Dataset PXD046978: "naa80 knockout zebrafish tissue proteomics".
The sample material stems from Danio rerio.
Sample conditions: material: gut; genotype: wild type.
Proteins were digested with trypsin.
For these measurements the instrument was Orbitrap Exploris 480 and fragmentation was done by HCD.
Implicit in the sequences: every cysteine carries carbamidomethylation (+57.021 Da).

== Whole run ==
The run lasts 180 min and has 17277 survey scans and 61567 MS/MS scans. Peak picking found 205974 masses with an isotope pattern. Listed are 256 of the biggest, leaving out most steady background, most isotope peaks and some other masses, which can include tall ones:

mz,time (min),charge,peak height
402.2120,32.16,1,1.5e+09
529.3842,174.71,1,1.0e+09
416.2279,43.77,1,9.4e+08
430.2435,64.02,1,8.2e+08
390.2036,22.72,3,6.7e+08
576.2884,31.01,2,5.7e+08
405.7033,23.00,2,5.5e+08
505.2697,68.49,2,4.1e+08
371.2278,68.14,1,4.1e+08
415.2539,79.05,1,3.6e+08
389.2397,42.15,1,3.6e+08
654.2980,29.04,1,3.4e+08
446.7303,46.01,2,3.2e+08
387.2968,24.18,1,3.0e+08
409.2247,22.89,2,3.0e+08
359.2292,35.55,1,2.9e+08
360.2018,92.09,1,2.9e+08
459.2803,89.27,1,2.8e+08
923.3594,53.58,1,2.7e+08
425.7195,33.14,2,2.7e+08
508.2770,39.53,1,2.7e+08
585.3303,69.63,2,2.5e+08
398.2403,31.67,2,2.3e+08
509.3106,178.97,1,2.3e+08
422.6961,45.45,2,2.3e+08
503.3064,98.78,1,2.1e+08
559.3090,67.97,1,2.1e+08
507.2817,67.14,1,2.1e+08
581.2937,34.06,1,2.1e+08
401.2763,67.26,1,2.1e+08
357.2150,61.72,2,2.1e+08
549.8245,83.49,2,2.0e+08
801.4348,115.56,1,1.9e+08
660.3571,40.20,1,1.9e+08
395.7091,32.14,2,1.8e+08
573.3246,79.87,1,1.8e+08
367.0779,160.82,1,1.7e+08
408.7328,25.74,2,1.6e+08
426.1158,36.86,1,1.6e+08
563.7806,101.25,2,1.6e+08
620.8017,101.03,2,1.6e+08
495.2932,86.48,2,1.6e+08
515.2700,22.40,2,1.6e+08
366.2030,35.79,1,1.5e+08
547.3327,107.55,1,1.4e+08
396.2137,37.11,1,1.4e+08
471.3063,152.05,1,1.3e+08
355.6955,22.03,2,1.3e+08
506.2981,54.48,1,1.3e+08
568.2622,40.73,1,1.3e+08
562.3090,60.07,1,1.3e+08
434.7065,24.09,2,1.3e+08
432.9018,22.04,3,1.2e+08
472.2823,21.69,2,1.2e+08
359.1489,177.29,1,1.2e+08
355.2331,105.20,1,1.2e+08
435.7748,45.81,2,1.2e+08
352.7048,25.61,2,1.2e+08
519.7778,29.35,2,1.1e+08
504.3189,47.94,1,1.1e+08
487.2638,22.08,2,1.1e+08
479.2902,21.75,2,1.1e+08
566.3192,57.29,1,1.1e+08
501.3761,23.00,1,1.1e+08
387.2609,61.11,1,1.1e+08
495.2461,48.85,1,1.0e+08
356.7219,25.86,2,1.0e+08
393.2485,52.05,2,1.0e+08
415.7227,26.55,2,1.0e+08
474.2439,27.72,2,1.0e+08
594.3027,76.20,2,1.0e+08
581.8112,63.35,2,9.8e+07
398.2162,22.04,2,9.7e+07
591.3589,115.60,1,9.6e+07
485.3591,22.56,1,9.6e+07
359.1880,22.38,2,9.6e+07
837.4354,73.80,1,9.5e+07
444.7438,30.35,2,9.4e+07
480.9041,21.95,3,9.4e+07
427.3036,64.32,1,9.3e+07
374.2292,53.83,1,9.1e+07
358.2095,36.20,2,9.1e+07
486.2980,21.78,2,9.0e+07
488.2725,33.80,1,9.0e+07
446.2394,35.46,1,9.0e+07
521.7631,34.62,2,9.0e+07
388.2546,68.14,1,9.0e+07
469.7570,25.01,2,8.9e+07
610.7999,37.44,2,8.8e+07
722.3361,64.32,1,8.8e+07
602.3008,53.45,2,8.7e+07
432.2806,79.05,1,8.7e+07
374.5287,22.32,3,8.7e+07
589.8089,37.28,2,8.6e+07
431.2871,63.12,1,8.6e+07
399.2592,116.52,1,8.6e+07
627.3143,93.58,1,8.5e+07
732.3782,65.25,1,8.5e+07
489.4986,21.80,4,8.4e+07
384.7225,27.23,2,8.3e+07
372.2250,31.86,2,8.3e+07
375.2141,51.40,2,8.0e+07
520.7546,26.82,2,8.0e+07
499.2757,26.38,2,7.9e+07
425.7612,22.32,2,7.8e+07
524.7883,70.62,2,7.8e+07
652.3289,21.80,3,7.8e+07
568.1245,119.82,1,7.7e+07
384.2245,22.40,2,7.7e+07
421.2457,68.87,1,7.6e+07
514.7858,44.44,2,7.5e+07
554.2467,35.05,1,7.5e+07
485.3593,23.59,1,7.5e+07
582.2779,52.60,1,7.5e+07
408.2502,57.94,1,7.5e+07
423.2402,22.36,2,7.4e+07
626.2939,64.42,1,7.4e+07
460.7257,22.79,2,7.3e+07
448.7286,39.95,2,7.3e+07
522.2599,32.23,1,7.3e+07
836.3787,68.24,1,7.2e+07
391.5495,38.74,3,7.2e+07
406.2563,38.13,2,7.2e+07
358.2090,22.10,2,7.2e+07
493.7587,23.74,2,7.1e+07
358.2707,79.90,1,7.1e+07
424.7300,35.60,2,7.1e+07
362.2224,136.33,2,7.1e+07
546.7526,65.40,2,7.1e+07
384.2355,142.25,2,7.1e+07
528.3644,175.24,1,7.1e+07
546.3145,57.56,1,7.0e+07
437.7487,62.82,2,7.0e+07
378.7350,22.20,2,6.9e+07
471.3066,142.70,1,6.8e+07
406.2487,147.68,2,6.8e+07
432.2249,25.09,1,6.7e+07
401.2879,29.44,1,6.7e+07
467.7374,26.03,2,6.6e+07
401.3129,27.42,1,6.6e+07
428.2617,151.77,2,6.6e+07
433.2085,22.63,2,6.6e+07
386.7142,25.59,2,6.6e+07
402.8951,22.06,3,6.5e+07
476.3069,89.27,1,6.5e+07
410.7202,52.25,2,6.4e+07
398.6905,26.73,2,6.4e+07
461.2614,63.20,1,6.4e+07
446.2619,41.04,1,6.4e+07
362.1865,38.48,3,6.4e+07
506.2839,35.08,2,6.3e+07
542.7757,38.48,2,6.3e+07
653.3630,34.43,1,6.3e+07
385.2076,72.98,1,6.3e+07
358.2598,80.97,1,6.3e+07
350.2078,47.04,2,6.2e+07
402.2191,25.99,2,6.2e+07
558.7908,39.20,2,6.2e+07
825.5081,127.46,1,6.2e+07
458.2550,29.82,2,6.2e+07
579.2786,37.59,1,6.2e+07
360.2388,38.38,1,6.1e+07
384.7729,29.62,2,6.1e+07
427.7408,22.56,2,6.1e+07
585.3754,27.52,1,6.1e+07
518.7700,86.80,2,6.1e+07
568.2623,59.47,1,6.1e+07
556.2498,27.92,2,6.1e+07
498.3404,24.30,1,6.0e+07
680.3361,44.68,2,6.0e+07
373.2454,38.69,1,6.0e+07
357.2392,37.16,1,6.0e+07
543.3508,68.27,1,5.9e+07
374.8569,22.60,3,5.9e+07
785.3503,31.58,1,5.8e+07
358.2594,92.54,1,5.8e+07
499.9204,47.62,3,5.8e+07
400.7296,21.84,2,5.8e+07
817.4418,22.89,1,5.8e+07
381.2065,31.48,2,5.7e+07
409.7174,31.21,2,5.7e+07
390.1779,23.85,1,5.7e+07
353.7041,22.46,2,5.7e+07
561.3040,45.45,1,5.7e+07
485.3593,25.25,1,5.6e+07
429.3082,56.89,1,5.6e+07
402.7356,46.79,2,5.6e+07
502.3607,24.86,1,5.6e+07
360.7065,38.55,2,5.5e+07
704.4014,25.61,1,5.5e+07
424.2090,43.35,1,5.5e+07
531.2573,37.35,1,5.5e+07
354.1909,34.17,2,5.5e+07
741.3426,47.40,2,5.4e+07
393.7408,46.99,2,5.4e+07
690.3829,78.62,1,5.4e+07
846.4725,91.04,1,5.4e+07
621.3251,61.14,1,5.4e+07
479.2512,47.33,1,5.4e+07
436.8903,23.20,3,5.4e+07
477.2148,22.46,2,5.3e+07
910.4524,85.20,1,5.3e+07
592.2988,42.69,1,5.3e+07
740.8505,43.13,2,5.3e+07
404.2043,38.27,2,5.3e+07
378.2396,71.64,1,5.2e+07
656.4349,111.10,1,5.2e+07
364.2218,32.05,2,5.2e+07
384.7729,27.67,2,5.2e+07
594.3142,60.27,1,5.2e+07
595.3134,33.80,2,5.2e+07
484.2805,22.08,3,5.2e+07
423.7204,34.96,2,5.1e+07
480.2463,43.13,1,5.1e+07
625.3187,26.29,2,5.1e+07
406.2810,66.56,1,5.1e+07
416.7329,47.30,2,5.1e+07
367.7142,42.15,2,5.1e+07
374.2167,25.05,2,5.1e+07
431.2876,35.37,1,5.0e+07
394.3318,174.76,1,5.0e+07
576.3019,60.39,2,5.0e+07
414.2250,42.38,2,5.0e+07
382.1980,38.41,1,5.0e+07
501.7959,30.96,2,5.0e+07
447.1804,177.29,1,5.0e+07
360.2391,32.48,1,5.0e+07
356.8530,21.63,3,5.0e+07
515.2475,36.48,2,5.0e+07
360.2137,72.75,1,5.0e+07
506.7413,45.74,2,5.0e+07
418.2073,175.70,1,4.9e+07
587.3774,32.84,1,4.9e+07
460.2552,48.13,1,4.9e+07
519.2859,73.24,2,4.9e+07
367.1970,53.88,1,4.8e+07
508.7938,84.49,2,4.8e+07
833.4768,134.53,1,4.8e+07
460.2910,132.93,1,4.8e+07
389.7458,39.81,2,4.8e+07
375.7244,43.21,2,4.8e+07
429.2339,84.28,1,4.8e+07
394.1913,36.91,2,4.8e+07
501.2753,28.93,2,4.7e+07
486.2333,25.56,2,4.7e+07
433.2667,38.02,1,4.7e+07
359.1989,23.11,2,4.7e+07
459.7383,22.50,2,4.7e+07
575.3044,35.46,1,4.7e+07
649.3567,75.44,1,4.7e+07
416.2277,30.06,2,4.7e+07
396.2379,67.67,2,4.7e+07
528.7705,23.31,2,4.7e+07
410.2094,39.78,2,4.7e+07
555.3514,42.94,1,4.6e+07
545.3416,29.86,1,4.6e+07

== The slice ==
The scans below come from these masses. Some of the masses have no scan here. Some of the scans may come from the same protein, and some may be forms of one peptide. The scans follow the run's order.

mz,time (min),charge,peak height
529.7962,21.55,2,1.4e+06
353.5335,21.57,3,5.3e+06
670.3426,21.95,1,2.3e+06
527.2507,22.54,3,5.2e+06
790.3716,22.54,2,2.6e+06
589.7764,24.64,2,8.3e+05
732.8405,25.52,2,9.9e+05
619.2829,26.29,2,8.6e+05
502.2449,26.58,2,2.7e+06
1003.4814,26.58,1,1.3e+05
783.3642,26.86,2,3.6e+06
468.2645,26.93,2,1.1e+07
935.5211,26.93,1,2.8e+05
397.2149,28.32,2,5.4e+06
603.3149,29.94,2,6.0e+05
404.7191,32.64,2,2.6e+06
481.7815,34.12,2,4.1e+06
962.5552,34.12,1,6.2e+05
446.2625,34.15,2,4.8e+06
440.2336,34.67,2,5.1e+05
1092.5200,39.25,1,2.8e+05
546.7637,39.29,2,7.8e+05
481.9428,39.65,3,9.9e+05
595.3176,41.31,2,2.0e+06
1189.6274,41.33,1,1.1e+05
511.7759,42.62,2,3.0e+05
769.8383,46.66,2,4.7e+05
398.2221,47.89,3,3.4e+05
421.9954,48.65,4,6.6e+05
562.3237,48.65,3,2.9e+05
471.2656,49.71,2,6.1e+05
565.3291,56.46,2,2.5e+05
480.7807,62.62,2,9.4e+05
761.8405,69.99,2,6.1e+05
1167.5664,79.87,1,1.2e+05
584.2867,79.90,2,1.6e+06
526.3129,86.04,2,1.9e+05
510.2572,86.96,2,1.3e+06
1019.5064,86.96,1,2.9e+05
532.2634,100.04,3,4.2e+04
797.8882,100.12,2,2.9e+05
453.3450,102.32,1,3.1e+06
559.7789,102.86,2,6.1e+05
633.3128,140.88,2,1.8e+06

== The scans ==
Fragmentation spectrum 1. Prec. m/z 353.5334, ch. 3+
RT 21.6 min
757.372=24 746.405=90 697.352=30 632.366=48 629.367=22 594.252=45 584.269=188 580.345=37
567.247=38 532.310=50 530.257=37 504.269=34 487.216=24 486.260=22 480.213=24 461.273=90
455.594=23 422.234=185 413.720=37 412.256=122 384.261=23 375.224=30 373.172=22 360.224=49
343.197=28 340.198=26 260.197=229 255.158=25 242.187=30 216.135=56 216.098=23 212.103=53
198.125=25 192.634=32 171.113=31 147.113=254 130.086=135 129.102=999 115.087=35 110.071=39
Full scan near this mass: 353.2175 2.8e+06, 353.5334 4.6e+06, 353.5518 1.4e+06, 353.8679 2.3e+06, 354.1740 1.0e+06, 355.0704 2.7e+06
Possible identities:
  SKPNKEDIK 99%
From: Carboxylic ester hydrolase (cel.2, A0AB12XWH9)
Peaks accounted for: 129.102 (y1-H2O), 130.086 (y1-NH3), 147.113 (y1), 198.125 (b2-H2O), 216.135 (b2), 242.187 (y2-H2O), 260.197 (y2), 340.198 (int. KPN), 373.172 (int. KED), 375.224 (y3), 413.720 (y7-NH3++), 422.234 (y7++), 486.260 (y4-H2O), 487.216 (int. NKED), 504.269 (y4), 584.269 (int. PNKED), 632.366 (y5), 697.352 (int. PNKEDI), 746.405 (y6)

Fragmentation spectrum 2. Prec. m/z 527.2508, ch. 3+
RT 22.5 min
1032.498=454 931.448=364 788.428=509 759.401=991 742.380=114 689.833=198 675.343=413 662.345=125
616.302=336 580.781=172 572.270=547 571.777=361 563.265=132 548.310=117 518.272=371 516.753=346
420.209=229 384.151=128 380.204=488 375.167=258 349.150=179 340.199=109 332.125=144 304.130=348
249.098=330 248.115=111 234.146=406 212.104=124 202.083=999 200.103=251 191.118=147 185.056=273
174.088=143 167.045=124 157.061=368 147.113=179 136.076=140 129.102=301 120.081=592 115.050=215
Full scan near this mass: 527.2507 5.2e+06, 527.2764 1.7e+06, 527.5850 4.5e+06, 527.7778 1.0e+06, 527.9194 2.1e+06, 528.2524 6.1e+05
Possible identities:
  SNFAQTGDPNKGESK 99%
From: a variant or close relative of Carboxylic ester hydrolase (cel.2, A0AB12XWH9)
Peaks accounted for: 120.081 (imm(F)), 129.102 (y1-H2O), 147.113 (y1), 174.088 (a2), 185.056 (b2-NH3), 200.103 (int. AQ), 202.083 (b2), 212.104 (int. PN), 234.146 (y2), 332.125 (b3-NH3), 340.199 (int. PNK), 349.150 (b3), 380.204 (y7++), 384.151 (int. GDPN), 420.209 (y4), 516.753 (y10++), 548.310 (y5), 571.777 (y11-H2O++), 572.270 (y11-NH3++), 616.302 (y12++), 662.345 (y6), 689.833 (y13++), 742.380 (y7-NH3), 759.401 (y7), 931.448 (y9), 1032.498 (y10)

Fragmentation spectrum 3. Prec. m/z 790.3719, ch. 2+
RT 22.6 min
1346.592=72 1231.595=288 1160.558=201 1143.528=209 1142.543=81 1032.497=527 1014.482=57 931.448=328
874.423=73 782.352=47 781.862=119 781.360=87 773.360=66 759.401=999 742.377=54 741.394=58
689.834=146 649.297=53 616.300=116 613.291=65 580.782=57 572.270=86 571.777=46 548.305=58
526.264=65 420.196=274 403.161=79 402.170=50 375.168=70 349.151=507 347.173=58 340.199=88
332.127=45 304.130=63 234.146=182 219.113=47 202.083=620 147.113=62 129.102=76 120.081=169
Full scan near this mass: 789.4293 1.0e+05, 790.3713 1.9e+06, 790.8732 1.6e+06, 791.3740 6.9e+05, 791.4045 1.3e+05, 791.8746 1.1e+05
Same neutral mass as scan 2, at another charge and at about the same time. The peaks in common include scan 2's y1, y2, y5, y7, y9, y10, y12++ and y13++.
Possible identities:
  SNFAQTGDPNKGESK 99%
From: a variant or close relative of Carboxylic ester hydrolase (cel.2, A0AB12XWH9)
Peaks accounted for: 120.081 (imm(F)), 129.102 (y1-H2O), 147.113 (y1), 202.083 (b2), 219.113 (int. FA), 234.146 (y2), 332.127 (b3-NH3), 340.199 (int. PNK), 347.173 (int. FAQ), 349.151 (b3), 403.161 (b4-NH3), 526.264 (int. PNKGE), 548.305 (y5), 571.777 (y11-H2O++), 572.270 (y11-NH3++), 580.782 (y11++), 616.300 (y12++), 649.297 (b6), 689.834 (y13++), 741.394 (y7-H2O), 742.377 (y7-NH3), 759.401 (y7), 781.360 (parent-H2O++), 781.862 (parent-NH3++), 874.423 (y8), 931.448 (y9), 1014.482 (y10-H2O), 1032.497 (y10), 1160.558 (y11), 1231.595 (y12), 1346.592 (b13)

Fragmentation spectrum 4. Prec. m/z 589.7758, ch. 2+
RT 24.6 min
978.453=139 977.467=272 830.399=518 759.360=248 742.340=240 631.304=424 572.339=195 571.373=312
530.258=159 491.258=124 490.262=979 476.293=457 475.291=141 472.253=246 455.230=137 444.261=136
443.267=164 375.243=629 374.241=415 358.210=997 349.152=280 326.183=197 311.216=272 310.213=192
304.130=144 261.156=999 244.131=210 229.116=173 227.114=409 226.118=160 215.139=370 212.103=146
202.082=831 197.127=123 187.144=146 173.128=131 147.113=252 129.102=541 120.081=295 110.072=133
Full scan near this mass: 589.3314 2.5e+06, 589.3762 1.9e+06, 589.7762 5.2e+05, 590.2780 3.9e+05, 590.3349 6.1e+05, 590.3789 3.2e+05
Against scan 3, this peptide measures about 401.19 Da lighter. Recurring here: that scan's b2, b3 and y1. Shifted by that mass: scan 3's y7 to 358.210 (y3 here), y9 to 530.258 (y5 here), y10 to 631.304 (y6 here), y11 to 759.360 (y7 here), y12 to 830.399 (y8 here).
Possible identities:
  SNFAQTGDPNK 99%
From: a variant or close relative of Carboxylic ester hydrolase (cel.2, A0AB12XWH9)
Peaks accounted for: 120.081 (imm(F)), 129.102 (y1-H2O), 147.113 (y1), 202.082 (b2), 212.103 (int. PN), 244.131 (y2-NH3), 261.156 (y2), 349.152 (b3), 358.210 (y3), 455.230 (y4-H2O), 530.258 (y5), 631.304 (y6), 742.340 (y7-NH3), 759.360 (y7), 830.399 (y8), 977.467 (y9)

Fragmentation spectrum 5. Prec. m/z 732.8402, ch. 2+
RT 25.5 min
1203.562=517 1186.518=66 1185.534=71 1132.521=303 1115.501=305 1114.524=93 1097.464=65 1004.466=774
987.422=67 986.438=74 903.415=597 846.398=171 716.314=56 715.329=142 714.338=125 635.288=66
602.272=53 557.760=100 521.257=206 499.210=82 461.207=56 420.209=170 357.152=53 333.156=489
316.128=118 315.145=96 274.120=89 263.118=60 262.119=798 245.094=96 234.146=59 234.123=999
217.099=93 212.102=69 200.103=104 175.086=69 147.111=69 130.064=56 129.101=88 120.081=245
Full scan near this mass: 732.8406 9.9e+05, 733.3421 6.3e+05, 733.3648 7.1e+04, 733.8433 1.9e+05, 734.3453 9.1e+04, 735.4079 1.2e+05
Possible identities:
  NFAQTGNPNTGESK 99%
From: Carboxylic ester hydrolase (cel.2, A0AB12XWH9)
Peaks accounted for: 120.081 (imm(F)), 129.101 (y1-H2O), 147.111 (y1), 200.103 (int. AQ), 212.102 (int. NP), 234.123 (a2), 234.146 (y2), 245.094 (b2-NH3), 262.119 (b2), 315.145 (b3-H2O), 316.128 (b3-NH3), 333.156 (b3), 420.209 (y4), 521.257 (y5), 557.760 (y11-H2O++), 714.338 (y7-H2O), 846.398 (y8), 903.415 (y9), 1004.466 (y10), 1114.524 (y11-H2O), 1115.501 (y11-NH3), 1132.521 (y11), 1185.534 (y12-H2O), 1186.518 (y12-NH3), 1203.562 (y12)

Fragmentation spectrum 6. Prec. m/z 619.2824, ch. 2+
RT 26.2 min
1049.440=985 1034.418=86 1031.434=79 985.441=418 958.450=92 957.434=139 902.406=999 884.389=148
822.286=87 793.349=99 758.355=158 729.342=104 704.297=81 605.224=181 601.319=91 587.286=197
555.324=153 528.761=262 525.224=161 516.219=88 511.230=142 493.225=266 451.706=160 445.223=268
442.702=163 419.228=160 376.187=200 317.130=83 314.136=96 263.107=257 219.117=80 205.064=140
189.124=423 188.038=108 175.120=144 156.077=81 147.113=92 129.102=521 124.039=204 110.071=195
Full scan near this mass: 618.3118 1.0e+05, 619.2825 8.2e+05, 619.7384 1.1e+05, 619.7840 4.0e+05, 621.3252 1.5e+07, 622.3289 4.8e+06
Possible identities:
  KVGCPTDSGM[Oxidation]VA 75%
From: Carboxylic ester hydrolase (cel.2, A0AB12XWH9), if the peptide is right
Peaks accounted for: 189.124 (y2), 205.064 (int. GM[Oxidation]), 314.136 (int. PTD), 317.130 (int. VGC), 442.702 (b9-H2O++), 445.223 (b4), 451.706 (b9++), 516.219 (b10-H2O++), 525.224 (b10++), 587.286 (parent-CH4SO++), 605.224 (int. PTDSGM[Oxidation]), 729.342 (y8-CH4SO), 758.355 (b7), 884.389 (b9-H2O), 902.406 (b9), 985.441 (b10-CH4SO), 1031.434 (b10-H2O), 1049.440 (b10)

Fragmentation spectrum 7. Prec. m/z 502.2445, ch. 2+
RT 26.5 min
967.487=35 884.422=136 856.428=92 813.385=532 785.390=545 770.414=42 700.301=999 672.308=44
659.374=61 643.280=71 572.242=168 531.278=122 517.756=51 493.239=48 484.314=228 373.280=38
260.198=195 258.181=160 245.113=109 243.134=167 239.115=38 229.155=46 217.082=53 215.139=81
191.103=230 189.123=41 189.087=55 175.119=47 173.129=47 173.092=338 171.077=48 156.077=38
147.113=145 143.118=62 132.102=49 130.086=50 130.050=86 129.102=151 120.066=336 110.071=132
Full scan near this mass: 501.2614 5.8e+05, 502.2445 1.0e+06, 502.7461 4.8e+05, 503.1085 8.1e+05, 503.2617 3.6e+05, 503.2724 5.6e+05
Possible identities:
  DRGQDAGIAT 99%
From: Carboxylic ester hydrolase (cel.2, A0AB12XWH9)
Peaks accounted for: 120.066 (y1), 173.092 (y2-H2O), 191.103 (y2), 493.239 (parent-H2O++), 572.242 (b5), 643.280 (b6), 672.308 (a7), 700.301 (b7), 785.390 (a8), 813.385 (b8), 856.428 (a9), 884.422 (b9)

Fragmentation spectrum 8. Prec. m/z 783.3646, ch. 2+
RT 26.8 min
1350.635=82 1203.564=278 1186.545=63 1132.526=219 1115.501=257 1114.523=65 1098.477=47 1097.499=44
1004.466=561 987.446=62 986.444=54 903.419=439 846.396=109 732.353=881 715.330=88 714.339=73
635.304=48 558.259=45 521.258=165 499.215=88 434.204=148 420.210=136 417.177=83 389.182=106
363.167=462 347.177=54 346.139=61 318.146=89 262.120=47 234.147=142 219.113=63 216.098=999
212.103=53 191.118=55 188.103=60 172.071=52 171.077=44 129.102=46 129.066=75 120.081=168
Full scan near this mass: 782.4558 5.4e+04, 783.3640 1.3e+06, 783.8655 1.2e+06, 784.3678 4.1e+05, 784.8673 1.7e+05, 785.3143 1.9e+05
Against scan 5, this peptide measures about 101.05 Da heavier. Recurring here: scan 5's y2, y4, y5, y8, y9, y10, y11 and y12. Moved by the same mass: that scan's b2 to 363.167 (b3 here), b3 to 434.204 (b4 here).
Possible identities:
  TNFAQTGNPNTGESK 99%
From: Carboxylic ester hydrolase (cel.2, A0AB12XWH9)
Peaks accounted for: 120.081 (imm(F)), 129.102 (y1-H2O), 172.071 (int. GN), 188.103 (a2), 191.118 (int. FA-CO), 212.103 (int. NP), 216.098 (b2), 219.113 (int. FA), 234.147 (y2), 262.120 (int. NF), 346.139 (b3-NH3), 363.167 (b3), 417.177 (b4-NH3), 420.210 (y4), 434.204 (b4), 499.215 (int. PNTGE), 521.258 (y5), 558.259 (y11-NH3++), 635.304 (y6), 714.339 (y7-H2O), 715.330 (y7-NH3), 732.353 (y7), 846.396 (y8), 903.419 (y9), 987.446 (y10-NH3), 1004.466 (y10), 1114.523 (y11-H2O), 1115.501 (y11-NH3), 1132.526 (y11), 1186.545 (y12-NH3), 1203.564 (y12), 1350.635 (y13)

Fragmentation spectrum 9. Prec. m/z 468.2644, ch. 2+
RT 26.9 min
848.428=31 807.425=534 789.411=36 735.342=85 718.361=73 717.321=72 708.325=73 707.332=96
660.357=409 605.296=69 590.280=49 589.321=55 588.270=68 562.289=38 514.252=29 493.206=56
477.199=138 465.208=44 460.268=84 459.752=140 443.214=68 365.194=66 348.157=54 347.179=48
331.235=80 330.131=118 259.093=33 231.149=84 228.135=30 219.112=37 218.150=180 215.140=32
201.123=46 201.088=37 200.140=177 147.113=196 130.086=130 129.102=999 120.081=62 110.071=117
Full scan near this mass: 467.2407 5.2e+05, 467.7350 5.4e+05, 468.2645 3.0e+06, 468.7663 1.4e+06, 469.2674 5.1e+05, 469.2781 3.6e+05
Possible identities:
  KFAEEIAK 99%
From: Carboxylic ester hydrolase (cel.2, A0AB12XWH9)
Peaks accounted for: 120.081 (imm(F)), 129.102 (y1-H2O), 130.086 (y1-NH3), 147.113 (y1), 200.140 (y2-H2O), 201.088 (int. AE), 201.123 (y2-NH3), 218.150 (y2), 219.112 (int. FA), 259.093 (int. EE), 330.131 (int. AEE), 331.235 (y3), 348.157 (int. FAE), 443.214 (int. AEEI), 459.752 (parent-NH3++), 477.199 (int. FAEE), 588.270 (b5-NH3), 589.321 (y5), 605.296 (b5), 660.357 (y6), 789.411 (b7), 807.425 (y7)

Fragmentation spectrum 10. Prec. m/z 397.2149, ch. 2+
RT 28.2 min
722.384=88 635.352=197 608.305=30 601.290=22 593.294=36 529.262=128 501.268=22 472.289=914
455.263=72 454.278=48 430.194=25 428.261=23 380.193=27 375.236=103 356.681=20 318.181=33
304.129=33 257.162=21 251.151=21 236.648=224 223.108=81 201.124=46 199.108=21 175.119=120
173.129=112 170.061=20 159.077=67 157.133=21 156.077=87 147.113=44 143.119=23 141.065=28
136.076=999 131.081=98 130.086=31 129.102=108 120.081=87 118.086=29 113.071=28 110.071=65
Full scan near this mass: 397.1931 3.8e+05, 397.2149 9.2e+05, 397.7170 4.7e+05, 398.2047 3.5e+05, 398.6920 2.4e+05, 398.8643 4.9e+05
Possible identities:
  ASYPTVR 99%
From: Carboxylic ester hydrolase (cel.2, A0AB12XWH9)
Peaks accounted for: 131.081 (a2), 136.076 (imm(Y)), 141.065 (b2-H2O), 159.077 (b2), 173.129 (int. TV-CO), 175.119 (y1), 199.108 (int. PT), 201.124 (int. TV), 236.648 (y4++), 257.162 (y2-NH3), 304.129 (b3-H2O), 318.181 (y5++), 375.236 (y3), 454.278 (y4-H2O), 455.263 (y4-NH3), 472.289 (y4), 635.352 (y5), 722.384 (y6)

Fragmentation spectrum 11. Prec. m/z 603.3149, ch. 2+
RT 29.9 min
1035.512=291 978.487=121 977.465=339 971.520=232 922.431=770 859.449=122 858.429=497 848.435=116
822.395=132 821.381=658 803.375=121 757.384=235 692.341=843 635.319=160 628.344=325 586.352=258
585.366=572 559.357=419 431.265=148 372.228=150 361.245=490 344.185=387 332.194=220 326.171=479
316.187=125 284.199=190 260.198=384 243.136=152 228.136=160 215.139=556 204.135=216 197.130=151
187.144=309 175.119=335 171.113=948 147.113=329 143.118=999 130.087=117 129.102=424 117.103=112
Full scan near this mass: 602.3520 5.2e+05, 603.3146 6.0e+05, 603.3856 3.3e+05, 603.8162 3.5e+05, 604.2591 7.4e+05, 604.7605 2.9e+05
Possible identities:
  AVLTEGGM[Oxidation]VQGK 99%
From: Carboxylic ester hydrolase (cel.2, A0AB12XWH9)
Peaks accounted for: 129.102 (y1-H2O), 130.087 (y1-NH3), 143.118 (a2), 147.113 (y1), 171.113 (b2), 187.144 (int. LT-CO), 197.130 (int. LT-H2O), 204.135 (y2), 215.139 (int. LT), 228.136 (int. VQ), 284.199 (b3), 326.171 (int. LTE-H2O), 332.194 (y3), 344.185 (int. LTE), 431.265 (y4), 628.344 (y7-CH4SO), 635.319 (y6), 692.341 (y7), 757.384 (y8-CH4SO), 803.375 (y8-H2O), 821.381 (y8), 858.429 (y9-CH4SO), 922.431 (y9), 971.520 (y10-CH4SO), 1035.512 (y10)

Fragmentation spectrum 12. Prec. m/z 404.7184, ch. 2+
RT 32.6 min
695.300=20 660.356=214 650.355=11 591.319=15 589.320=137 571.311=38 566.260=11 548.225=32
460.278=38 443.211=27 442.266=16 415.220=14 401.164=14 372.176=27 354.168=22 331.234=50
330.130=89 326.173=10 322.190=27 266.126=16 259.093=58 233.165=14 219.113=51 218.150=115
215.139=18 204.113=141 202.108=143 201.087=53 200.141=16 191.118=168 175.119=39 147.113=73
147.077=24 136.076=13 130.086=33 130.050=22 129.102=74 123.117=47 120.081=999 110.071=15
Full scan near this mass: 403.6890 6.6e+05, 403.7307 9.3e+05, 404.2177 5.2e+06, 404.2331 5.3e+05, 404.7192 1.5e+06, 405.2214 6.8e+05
Possible identities:
  FAEEIAK with an M+1 precursor 99%
From: Carboxylic ester hydrolase (cel.2, A0AB12XWH9)
Peaks accounted for: 120.081 (imm(F)), 129.102 (y1-H2O), 130.086 (y1-NH3), 147.113 (y1), 191.118 (a2), 200.141 (y2-H2O), 201.087 (int. AE), 218.150 (y2), 219.113 (b2), 259.093 (int. EE), 330.130 (int. AEE), 331.234 (y3), 354.168 (int. EEI-H2O), 372.176 (int. EEI), 442.266 (y4-H2O), 443.211 (int. AEEI), 460.278 (y4), 571.311 (y5-H2O), 589.320 (y5), 660.356 (y6)

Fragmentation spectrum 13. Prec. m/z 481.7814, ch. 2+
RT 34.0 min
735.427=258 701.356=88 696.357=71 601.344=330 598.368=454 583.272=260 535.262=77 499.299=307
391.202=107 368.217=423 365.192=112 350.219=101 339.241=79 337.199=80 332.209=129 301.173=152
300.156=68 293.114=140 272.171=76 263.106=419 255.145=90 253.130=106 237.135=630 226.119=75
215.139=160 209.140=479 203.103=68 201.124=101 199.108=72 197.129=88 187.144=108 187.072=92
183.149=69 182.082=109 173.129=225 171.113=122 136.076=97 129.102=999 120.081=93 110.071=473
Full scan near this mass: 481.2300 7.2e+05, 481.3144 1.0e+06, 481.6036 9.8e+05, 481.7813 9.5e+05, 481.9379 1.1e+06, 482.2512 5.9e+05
Possible identities:
  AGVHVNLPR 99%
From: Creatine kinase U-type, mitochondrial (ckmt1, Q7ZUN7)
Peaks accounted for: 110.071 (imm(H)), 255.145 (y2-NH3), 272.171 (y2), 337.199 (a4), 365.192 (b4), 368.217 (y6++), 499.299 (y4), 598.368 (y5), 735.427 (y6)

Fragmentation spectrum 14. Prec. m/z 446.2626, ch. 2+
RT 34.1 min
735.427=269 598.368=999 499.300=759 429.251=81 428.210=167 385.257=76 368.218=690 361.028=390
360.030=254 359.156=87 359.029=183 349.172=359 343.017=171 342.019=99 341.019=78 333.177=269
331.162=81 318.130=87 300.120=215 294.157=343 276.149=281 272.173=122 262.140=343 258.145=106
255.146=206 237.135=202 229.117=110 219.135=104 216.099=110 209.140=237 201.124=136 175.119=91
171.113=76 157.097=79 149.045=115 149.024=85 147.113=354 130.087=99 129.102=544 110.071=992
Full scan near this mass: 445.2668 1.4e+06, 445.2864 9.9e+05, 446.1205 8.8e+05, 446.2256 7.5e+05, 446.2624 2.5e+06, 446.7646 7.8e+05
Compared with scan 13, this peptide measures about 71.04 Da lighter. The two peak together, so the shorter may have broken off the longer in the ion source. The peaks in common include scan 13's y2, y4, y5, y6 and y6++. Moved by the same mass: that scan's b4 to 294.157 (b3 here).
Possible identities:
  GVHVNLPR 99%
From: Creatine kinase U-type, mitochondrial (ckmt1, Q7ZUN7)
Peaks accounted for: 110.071 (imm(H)), 129.102 (a2), 157.097 (b2), 175.119 (y1), 209.140 (int. VH-CO), 237.135 (int. VH), 255.146 (y2-NH3), 272.173 (y2), 276.149 (b3-H2O), 294.157 (b3), 368.218 (y6++), 385.257 (y3), 499.300 (y4), 598.368 (y5), 735.427 (y6)

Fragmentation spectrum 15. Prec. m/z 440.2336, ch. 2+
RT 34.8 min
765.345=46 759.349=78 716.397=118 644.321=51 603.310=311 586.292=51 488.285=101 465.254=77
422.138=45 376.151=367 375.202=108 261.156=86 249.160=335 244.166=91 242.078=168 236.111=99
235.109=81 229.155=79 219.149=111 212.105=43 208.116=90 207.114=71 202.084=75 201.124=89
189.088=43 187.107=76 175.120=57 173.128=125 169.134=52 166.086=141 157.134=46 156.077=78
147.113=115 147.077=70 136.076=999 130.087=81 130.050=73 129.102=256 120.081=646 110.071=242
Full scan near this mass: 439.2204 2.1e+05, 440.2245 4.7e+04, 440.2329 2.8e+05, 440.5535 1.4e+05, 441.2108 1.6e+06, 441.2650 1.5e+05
Possible identities:
  YLDINNK 99%
From: Carboxylic ester hydrolase (cel.2, A0AB12XWH9)
Peaks accounted for: 129.102 (y1-H2O), 130.087 (y1-NH3), 136.076 (imm(Y)), 147.113 (y1), 249.160 (a2), 261.156 (y2), 375.202 (y3), 488.285 (y4), 586.292 (y5-NH3), 603.310 (y5), 716.397 (y6)

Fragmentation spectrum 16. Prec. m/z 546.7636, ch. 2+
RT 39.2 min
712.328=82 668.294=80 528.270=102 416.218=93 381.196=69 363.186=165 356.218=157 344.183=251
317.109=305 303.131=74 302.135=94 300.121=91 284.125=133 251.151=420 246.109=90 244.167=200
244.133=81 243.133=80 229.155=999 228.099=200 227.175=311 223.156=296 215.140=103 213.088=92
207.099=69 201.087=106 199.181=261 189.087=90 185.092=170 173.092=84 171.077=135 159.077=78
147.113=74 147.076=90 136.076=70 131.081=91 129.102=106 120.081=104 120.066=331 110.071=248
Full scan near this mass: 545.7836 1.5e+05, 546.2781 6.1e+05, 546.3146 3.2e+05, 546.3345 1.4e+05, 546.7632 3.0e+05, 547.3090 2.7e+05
Possible identities:
  GTGGVDTAAVGST 85%
From: Creatine kinase U-type, mitochondrial (ckmt1, Q7ZUN7)
Peaks accounted for: 120.066 (y1), 131.081 (a2), 159.077 (b2), 189.087 (y2-H2O), 207.099 (y2), 246.109 (y3-H2O), 363.186 (y4), 416.218 (y5-H2O), 712.328 (b9-H2O)

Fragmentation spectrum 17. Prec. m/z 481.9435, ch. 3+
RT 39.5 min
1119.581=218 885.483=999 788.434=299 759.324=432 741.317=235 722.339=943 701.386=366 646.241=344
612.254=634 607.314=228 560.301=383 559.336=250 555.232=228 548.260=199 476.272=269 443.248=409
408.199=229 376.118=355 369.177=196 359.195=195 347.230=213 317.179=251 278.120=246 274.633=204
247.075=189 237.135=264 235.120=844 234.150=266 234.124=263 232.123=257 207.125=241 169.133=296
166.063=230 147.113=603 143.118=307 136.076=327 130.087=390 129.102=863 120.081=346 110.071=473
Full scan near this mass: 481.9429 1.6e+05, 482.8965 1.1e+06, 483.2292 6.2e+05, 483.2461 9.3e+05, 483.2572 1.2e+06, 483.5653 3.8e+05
Possible identities:
  KPVPHPGWEGVLK 85%
From: Carboxylic ester hydrolase (cel.2, A0AB12XWH9)
Peaks accounted for: 110.071 (imm(H)), 129.102 (y1-H2O), 130.087 (y1-NH3), 147.113 (y1), 443.248 (y8++), 476.272 (parent-NH3+++), 559.336 (b5), 560.301 (y10++), 788.434 (y7), 885.483 (y8)

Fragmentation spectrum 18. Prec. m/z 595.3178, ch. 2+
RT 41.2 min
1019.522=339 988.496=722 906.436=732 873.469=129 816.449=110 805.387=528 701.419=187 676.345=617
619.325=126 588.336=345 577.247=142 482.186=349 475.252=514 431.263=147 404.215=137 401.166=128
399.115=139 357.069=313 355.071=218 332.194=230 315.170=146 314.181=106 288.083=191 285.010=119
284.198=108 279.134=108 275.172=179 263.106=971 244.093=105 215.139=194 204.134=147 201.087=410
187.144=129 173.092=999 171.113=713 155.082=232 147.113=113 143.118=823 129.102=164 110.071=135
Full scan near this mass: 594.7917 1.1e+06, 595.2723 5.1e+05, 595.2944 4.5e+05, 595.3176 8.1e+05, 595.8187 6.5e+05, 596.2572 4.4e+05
Against scan 11, the neutral mass is about 15.99 Da lighter. Recurring here: scan 11's b2, b3, y1, y2, y3 and y4. Moved by the same mass: that scan's y6 to 619.325, y7 to 676.345, y8 to 805.387, y9 to 906.436, y10 to 1019.522.
Possible identities:
  AVLTEGGMVQGK 99%
From: Carboxylic ester hydrolase (cel.2, A0AB12XWH9)
Peaks accounted for: 129.102 (y1-H2O), 143.118 (a2), 147.113 (y1), 171.113 (b2), 204.134 (y2), 244.093 (int. EGG), 284.198 (b3), 314.181 (y3-H2O), 315.170 (y3-NH3), 332.194 (y3), 431.263 (y4), 619.325 (y6), 676.345 (y7), 805.387 (y8), 906.436 (y9), 1019.522 (y10)

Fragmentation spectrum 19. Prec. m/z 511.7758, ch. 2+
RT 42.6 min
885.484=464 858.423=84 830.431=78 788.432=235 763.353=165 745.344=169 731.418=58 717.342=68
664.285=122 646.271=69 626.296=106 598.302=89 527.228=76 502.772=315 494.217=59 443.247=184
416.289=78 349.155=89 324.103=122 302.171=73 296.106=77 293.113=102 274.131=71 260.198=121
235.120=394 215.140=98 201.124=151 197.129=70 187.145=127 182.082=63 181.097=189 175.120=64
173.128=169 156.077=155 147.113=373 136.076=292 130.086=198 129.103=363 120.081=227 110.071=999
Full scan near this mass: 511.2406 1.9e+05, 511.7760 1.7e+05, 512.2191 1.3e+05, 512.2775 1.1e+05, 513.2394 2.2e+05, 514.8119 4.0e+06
Relative to scan 17, the neutral mass is about 421.27 Da lighter. The peaks in common include that scan's y1, y7, y8 and y8++.
Possible identities:
  HPGWEGVLK 99%
From: Carboxylic ester hydrolase (cel.2, A0AB12XWH9)
Peaks accounted for: 110.071 (imm(H)), 129.103 (y1-H2O), 130.086 (y1-NH3), 147.113 (y1), 235.120 (b2), 260.198 (y2), 274.131 (b3-H2O), 416.289 (y4), 443.247 (y8++), 502.772 (parent-H2O++), 527.228 (int. PGWEG), 626.296 (int. PGWEGV), 646.271 (b6-H2O), 664.285 (b6), 731.418 (y6), 745.344 (b7-H2O), 763.353 (b7), 788.432 (y7), 858.423 (b8-H2O), 885.484 (y8)

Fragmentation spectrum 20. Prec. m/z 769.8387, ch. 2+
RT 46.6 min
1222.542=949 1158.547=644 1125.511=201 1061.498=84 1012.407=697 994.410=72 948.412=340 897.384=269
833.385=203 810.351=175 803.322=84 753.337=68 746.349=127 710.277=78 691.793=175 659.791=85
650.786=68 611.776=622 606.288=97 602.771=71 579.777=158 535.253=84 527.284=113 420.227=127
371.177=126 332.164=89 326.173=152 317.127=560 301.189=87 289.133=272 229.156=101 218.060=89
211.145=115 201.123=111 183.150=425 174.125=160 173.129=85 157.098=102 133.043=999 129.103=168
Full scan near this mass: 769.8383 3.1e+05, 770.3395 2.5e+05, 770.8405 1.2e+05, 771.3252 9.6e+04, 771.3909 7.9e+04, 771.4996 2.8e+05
Possible identities:
  VGCPIDSGM[Oxidation]ADCLK 99%
From: a variant or close relative of Carboxylic ester hydrolase (cel.2, A0AB12XWH9)
Peaks accounted for: 129.103 (a2), 133.043 (imm(C(cam))), 157.098 (b2), 183.150 (int. PI-CO), 211.145 (int. PI), 218.060 (int. GC), 289.133 (a3), 317.127 (b3), 326.173 (int. PID), 371.177 (int. CPI), 420.227 (y3), 535.253 (y4), 579.777 (y11-CH4SO++), 602.771 (y11-H2O++), 606.288 (y5), 611.776 (y11++), 659.791 (y12-CH4SO++), 691.793 (y12++), 746.349 (y7-CH4SO), 753.337 (y6), 810.351 (y7), 833.385 (y8-CH4SO), 897.384 (y8), 948.412 (y9-CH4SO), 994.410 (y9-H2O), 1012.407 (y9), 1061.498 (y10-CH4SO), 1158.547 (y11-CH4SO), 1222.542 (y11)

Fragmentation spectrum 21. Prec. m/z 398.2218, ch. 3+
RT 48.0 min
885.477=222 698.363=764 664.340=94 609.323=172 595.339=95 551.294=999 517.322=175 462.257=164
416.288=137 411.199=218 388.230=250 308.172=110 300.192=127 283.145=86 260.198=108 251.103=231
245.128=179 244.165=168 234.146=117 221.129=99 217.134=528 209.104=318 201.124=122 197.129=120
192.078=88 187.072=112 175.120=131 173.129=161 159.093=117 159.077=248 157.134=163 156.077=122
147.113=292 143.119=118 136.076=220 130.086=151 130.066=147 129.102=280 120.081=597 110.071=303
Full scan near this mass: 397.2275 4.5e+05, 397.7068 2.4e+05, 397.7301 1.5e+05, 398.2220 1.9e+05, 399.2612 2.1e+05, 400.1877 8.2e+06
Compared with scan 19, this peptide measures about 170.11 Da heavier. Recurring here: scan 19's y1, y2, y4 and y8.
Possible identities:
  VAHPGWEGVLK 80%
From: a variant or close relative of Carboxylic ester hydrolase (cel.2, A0AB12XWH9), if the peptide is right
Peaks accounted for: 110.071 (imm(H)), 129.102 (y1-H2O), 130.086 (y1-NH3), 143.119 (a2), 147.113 (y1), 159.093 (imm(W)), 260.198 (y2), 308.172 (b3), 416.288 (y4), 885.477 (y8)

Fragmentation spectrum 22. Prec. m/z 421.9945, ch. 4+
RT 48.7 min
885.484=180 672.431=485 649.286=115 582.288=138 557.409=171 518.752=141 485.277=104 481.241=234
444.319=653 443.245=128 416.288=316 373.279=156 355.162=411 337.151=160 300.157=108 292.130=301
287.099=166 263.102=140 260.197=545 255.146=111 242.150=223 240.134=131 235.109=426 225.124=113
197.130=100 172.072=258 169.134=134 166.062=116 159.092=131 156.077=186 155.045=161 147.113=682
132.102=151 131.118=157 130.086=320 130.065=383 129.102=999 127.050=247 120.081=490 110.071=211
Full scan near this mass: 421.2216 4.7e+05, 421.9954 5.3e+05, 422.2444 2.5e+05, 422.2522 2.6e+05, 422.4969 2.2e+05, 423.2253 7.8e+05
Compared with scan 17, this peptide measures about 241.14 Da heavier. The peaks in common include scan 17's y1, y8 and y8++.
Possible identities:
  LQKPVPHPGWEGVLK 90%
From: Carboxylic ester hydrolase (cel.2, A0AB12XWH9)
Peaks accounted for: 110.071 (imm(H)), 129.102 (y1-H2O), 130.086 (y1-NH3), 147.113 (y1), 159.092 (imm(W)), 225.124 (b2-NH3), 242.150 (b2), 260.197 (y2), 416.288 (y4), 443.245 (y8++), 885.484 (y8)

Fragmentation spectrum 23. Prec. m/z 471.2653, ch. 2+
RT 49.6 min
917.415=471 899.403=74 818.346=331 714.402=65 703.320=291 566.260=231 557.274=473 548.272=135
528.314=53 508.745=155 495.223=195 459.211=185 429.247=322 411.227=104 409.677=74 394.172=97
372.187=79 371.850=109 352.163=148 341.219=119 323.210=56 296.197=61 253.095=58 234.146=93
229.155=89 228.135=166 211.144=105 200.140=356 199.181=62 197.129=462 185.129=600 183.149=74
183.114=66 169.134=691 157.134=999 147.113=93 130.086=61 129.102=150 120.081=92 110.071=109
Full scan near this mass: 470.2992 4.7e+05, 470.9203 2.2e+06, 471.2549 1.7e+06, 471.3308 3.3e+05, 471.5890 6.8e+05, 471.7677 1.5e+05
Possible identities:
  NIWVPQGK 80%
From: Carboxylic ester hydrolase (cel.2, A0AB12XWH9), if the peptide is right
Peaks accounted for: 129.102 (y1-H2O), 130.086 (y1-NH3), 147.113 (y1), 200.140 (a2), 228.135 (b2), 429.247 (y4), 528.314 (y5), 714.402 (y6)

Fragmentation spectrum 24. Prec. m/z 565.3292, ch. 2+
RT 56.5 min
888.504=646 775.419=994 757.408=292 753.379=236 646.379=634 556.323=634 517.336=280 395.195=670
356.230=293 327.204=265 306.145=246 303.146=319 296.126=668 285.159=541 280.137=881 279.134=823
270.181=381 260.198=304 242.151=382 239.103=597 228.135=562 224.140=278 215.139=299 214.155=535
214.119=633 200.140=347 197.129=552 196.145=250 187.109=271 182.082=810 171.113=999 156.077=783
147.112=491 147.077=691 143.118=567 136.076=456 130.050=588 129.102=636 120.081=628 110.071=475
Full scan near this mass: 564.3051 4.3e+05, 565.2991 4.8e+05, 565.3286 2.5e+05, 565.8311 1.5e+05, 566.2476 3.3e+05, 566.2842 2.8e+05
Possible identities:
  QLIEEGTVIK 99%
From: E3 ubiquitin-protein ligase (ubr1, A0A8M9P0T8)
Peaks accounted for: 129.102 (y1-H2O), 147.112 (y1), 214.155 (a2), 224.140 (b2-H2O), 242.151 (b2), 260.198 (y2), 517.336 (y5), 556.323 (parent-H2O++), 646.379 (y6), 753.379 (b7-H2O), 757.408 (y7-H2O), 775.419 (y7), 888.504 (y8)

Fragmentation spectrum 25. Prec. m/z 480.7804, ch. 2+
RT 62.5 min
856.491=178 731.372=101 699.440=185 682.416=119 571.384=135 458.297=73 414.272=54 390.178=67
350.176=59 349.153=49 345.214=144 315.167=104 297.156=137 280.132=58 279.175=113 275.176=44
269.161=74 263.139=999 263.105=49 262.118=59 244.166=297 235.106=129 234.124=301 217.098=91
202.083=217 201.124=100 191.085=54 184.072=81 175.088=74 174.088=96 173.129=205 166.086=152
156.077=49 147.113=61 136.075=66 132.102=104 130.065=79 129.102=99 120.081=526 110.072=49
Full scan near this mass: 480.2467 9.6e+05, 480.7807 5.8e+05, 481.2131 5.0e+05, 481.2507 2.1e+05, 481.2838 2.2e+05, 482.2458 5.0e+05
Possible identities:
  NFQIITPK 99%
From: a variant or close relative of Carboxylic ester hydrolase (cel.2, A0AB12XWH9)
Peaks accounted for: 120.081 (imm(F)), 129.102 (y1-H2O), 147.113 (y1), 234.124 (a2), 244.166 (y2), 262.118 (b2), 345.214 (y3), 390.178 (b3), 458.297 (y4), 571.384 (y5), 682.416 (y6-NH3), 699.440 (y6)

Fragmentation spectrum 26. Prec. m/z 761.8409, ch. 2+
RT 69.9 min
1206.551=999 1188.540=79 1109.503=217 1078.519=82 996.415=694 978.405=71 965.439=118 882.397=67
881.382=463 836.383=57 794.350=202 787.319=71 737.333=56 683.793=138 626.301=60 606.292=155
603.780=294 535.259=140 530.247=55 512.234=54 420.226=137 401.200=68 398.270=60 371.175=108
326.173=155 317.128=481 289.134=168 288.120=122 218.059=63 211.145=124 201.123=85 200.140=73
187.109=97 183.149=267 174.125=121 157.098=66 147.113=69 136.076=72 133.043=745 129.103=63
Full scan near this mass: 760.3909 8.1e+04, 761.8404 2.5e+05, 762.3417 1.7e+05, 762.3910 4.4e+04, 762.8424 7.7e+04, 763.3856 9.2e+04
Against scan 20, this peptide measures about 16.00 Da lighter. Recurring here: that scan's b2, b3, y3, y4 and y5. Shifted by that mass: scan 20's y6 to 737.333, y7 to 794.350, y8 to 881.382, y9 to 996.415, y11 to 1206.551.
Possible identities:
  VGCPIDSGMADCLK 99%
From: a variant or close relative of Carboxylic ester hydrolase (cel.2, A0AB12XWH9)
Peaks accounted for: 129.103 (a2), 133.043 (imm(C(cam))), 147.113 (y1), 157.098 (b2), 183.149 (int. PI-CO), 211.145 (int. PI), 218.059 (int. GC), 289.134 (a3), 317.128 (b3), 326.173 (int. PID), 371.175 (int. CPI), 420.226 (y3), 535.259 (y4), 603.780 (y11++), 606.292 (y5), 683.793 (y12++), 737.333 (y6), 794.350 (y7), 881.382 (y8), 978.405 (y9-H2O), 996.415 (y9), 1109.503 (y10), 1188.540 (y11-H2O), 1206.551 (y11)

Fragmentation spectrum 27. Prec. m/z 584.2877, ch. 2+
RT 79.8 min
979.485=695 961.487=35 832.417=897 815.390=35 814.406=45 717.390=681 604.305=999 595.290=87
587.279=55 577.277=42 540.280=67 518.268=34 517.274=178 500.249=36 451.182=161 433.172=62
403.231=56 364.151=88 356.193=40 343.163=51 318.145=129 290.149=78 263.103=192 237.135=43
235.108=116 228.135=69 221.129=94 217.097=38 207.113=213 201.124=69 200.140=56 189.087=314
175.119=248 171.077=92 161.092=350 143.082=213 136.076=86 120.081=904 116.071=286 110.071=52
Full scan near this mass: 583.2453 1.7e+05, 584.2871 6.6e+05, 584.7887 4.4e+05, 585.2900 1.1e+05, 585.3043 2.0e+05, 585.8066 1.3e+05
Possible identities:
  STFDISNLDR 99%
From: Creatine kinase U-type, mitochondrial (ckmt1, Q7ZUN7)
Peaks accounted for: 120.081 (imm(F)), 161.092 (a2), 171.077 (b2-H2O), 175.119 (y1), 189.087 (b2), 200.140 (int. NL-CO), 201.124 (int. IS), 228.135 (int. NL), 235.108 (int. FD-CO), 263.103 (int. FD), 290.149 (y2), 318.145 (b3-H2O), 343.163 (int. NLD), 364.151 (int. TFD), 403.231 (y3), 433.172 (b4-H2O), 451.182 (b4), 500.249 (y4-NH3), 517.274 (y4), 587.279 (y5-NH3), 604.305 (y5), 717.390 (y6), 814.406 (y7-H2O), 815.390 (y7-NH3), 832.417 (y7), 979.485 (y8)

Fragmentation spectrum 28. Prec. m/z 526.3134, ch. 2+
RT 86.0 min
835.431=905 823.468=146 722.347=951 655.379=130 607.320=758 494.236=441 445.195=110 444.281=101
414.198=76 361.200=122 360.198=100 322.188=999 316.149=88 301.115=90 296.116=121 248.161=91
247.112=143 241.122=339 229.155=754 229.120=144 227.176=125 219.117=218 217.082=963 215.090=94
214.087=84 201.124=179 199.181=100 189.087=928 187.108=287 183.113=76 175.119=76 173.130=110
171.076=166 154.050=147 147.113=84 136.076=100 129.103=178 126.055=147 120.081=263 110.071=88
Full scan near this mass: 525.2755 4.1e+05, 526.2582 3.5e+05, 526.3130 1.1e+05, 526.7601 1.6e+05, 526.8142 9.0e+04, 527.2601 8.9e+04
Possible identities:
  GQDIKIPAPI 60%
From: Creatine kinase U-type, mitochondrial (ckmt1, Q7ZUN7), if the peptide is right
Peaks accounted for: 229.155 (y2), 301.115 (b3), 414.198 (b4), 655.379 (b6), 823.468 (b8)

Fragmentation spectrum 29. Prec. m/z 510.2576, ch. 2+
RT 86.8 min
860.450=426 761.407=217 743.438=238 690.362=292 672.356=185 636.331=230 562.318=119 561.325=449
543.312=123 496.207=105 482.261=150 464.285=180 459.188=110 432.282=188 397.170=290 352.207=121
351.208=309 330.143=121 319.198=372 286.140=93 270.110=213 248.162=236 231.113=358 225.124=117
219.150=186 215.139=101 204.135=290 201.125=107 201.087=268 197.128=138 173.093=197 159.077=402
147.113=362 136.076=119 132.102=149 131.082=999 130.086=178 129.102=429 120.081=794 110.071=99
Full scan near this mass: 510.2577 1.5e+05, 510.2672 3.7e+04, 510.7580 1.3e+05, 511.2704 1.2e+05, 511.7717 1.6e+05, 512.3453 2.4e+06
Possible identities:
  [Gln->pyro-Glu]-QFAEEIATK 99%
From: a variant or close relative of Carboxylic ester hydrolase (cel.2, A0AB12XWH9)
Peaks accounted for: 120.081 (imm(F)), 129.102 (y1-H2O), 130.086 (y1-NH3), 147.113 (y1), 231.113 (a2), 248.162 (y2), 319.198 (y3), 330.143 (b3), 432.282 (y4), 459.188 (b4), 543.312 (y5-H2O), 561.325 (y5), 672.356 (y6-H2O), 690.362 (y6), 761.407 (y7)

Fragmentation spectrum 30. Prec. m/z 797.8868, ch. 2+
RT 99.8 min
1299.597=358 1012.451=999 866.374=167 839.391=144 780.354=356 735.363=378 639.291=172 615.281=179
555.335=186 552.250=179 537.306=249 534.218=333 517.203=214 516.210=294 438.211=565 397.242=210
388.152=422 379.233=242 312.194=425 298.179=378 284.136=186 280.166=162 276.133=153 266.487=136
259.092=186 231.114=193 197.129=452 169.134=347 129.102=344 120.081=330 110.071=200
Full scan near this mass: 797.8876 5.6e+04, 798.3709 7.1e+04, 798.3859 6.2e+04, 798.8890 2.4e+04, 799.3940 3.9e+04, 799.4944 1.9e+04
Possible identities:
  VPVTWPEFSNPGHQ 99%
From: Carboxylic ester hydrolase (cel.2, A0AB12XWH9)
Peaks accounted for: 110.071 (imm(H)), 120.081 (imm(F)), 169.134 (a2), 197.129 (b2), 280.166 (int. PVT-H2O), 284.136 (y2), 298.179 (int. PVT), 379.233 (b4-H2O), 397.242 (b4), 438.211 (y4), 552.250 (y5), 639.291 (y6), 1012.451 (y9), 1299.597 (y11)

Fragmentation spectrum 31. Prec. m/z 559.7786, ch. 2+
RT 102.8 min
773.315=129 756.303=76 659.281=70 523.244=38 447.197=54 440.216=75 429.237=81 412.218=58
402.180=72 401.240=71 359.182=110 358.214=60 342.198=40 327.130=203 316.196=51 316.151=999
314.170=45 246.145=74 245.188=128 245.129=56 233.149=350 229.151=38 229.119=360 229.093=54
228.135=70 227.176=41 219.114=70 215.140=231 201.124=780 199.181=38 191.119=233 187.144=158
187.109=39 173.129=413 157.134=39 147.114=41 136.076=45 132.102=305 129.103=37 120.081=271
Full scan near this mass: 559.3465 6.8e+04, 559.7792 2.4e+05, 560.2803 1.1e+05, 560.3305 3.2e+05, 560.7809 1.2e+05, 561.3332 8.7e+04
Possible identities:
  AFGGNPDNITL 50%
  AFGGNPDNITI 50%
From: Carboxylic ester hydrolase (cel.2, A0AB12XWH9)
Peaks accounted for (best match): 120.081 (imm(F)), 132.102 (y1), 191.119 (a2), 215.140 (y2-H2O), 219.114 (b2), 229.093 (int. GGN), 233.149 (y2), 327.130 (int. NPD), 440.216 (int. PDNI), 447.197 (b5), 659.281 (b7), 756.303 (b8-NH3), 773.315 (b8)

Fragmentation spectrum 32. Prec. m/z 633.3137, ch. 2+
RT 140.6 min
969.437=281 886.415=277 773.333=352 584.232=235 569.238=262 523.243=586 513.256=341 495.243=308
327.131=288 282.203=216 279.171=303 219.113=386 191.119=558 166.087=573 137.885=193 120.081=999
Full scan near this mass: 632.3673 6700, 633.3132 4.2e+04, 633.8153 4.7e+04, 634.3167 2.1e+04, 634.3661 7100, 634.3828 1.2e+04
Possible identities:
  AFGGNPDNITLF 45%
  AFGGNPDNITIF 45%
From: Carboxylic ester hydrolase (cel.2, A0AB12XWH9)
Peaks accounted for (best match): 120.081 (imm(F)), 166.087 (y1), 191.119 (a2), 219.113 (b2), 279.171 (y2), 327.131 (int. NPD), 886.415 (b9), 969.437 (b10-H2O)

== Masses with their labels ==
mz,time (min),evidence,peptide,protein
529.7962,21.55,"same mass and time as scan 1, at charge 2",SKPNKEDIK,cel.2
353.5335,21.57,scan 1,SKPNKEDIK,cel.2
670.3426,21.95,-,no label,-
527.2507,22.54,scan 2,SNFAQTGDPNKGESK,a variant or close relative of cel.2
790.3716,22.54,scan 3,SNFAQTGDPNKGESK,a variant or close relative of cel.2
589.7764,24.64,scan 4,SNFAQTGDPNK,a variant or close relative of cel.2
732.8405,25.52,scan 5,NFAQTGNPNTGESK,cel.2
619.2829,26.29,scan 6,KVGCPTDSGM[Oxidation]VA (uncertain),"cel.2, if the peptide is right"
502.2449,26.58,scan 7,DRGQDAGIAT,cel.2
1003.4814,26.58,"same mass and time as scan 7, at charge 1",DRGQDAGIAT,cel.2
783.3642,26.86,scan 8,TNFAQTGNPNTGESK,cel.2
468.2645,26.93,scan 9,KFAEEIAK,cel.2
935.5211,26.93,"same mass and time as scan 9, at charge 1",KFAEEIAK,cel.2
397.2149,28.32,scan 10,ASYPTVR,cel.2
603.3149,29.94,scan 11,AVLTEGGM[Oxidation]VQGK,cel.2
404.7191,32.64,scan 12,FAEEIAK with an M+1 precursor,cel.2
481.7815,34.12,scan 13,AGVHVNLPR,ckmt1
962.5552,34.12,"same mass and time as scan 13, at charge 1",AGVHVNLPR,ckmt1
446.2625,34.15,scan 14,GVHVNLPR,ckmt1
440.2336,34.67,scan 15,YLDINNK,cel.2
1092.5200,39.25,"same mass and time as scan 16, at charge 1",GTGGVDTAAVGST,ckmt1
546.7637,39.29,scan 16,GTGGVDTAAVGST,ckmt1
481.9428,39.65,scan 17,KPVPHPGWEGVLK,cel.2
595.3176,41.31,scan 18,AVLTEGGMVQGK,cel.2
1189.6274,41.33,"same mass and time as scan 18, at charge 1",AVLTEGGMVQGK,cel.2
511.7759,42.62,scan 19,HPGWEGVLK,cel.2
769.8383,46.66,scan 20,VGCPIDSGM[Oxidation]ADCLK,a variant or close relative of cel.2
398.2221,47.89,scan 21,VAHPGWEGVLK (uncertain),"a variant or close relative of cel.2, if the peptide is right"
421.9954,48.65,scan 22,LQKPVPHPGWEGVLK,cel.2
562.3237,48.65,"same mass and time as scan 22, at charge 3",LQKPVPHPGWEGVLK,cel.2
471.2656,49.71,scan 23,NIWVPQGK (uncertain),"cel.2, if the peptide is right"
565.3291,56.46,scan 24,QLIEEGTVIK,ubr1
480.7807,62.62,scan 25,NFQIITPK,a variant or close relative of cel.2
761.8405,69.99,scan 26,VGCPIDSGMADCLK,a variant or close relative of cel.2
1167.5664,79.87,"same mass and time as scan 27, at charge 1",STFDISNLDR,ckmt1
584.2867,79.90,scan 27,STFDISNLDR,ckmt1
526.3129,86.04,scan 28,GQDIKIPAPI (uncertain),"ckmt1, if the peptide is right"
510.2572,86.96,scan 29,[Gln->pyro-Glu]-QFAEEIATK,a variant or close relative of cel.2
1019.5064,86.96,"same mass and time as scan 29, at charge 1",[Gln->pyro-Glu]-QFAEEIATK,a variant or close relative of cel.2
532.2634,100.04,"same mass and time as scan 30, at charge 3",VPVTWPEFSNPGHQ,cel.2
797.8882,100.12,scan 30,VPVTWPEFSNPGHQ,cel.2
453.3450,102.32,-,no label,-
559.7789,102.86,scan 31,AFGGNPDNITL (I or L uncertain),cel.2
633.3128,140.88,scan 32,AFGGNPDNITLF (I or L uncertain),cel.2

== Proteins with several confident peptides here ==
- Scans 1, 2, 3, 4, 5, 7, 8, 9, 10, 11, 12, 15, 17, 18, 19, 20, 22, 25, 26, 29, 30, 31 and 32: 20 peptides of Carboxylic ester hydrolase (cel.2, A0AB12XWH9) or of its close relatives. Scans 6, 21 and 23 may belong here too.
- Scans 13, 14, 16 and 27: 4 peptides of Creatine kinase U-type, mitochondrial (ckmt1, Q7ZUN7). These scans cover residues 327-335 and 355-375 of its 417 residues. Scan 28 may belong here too.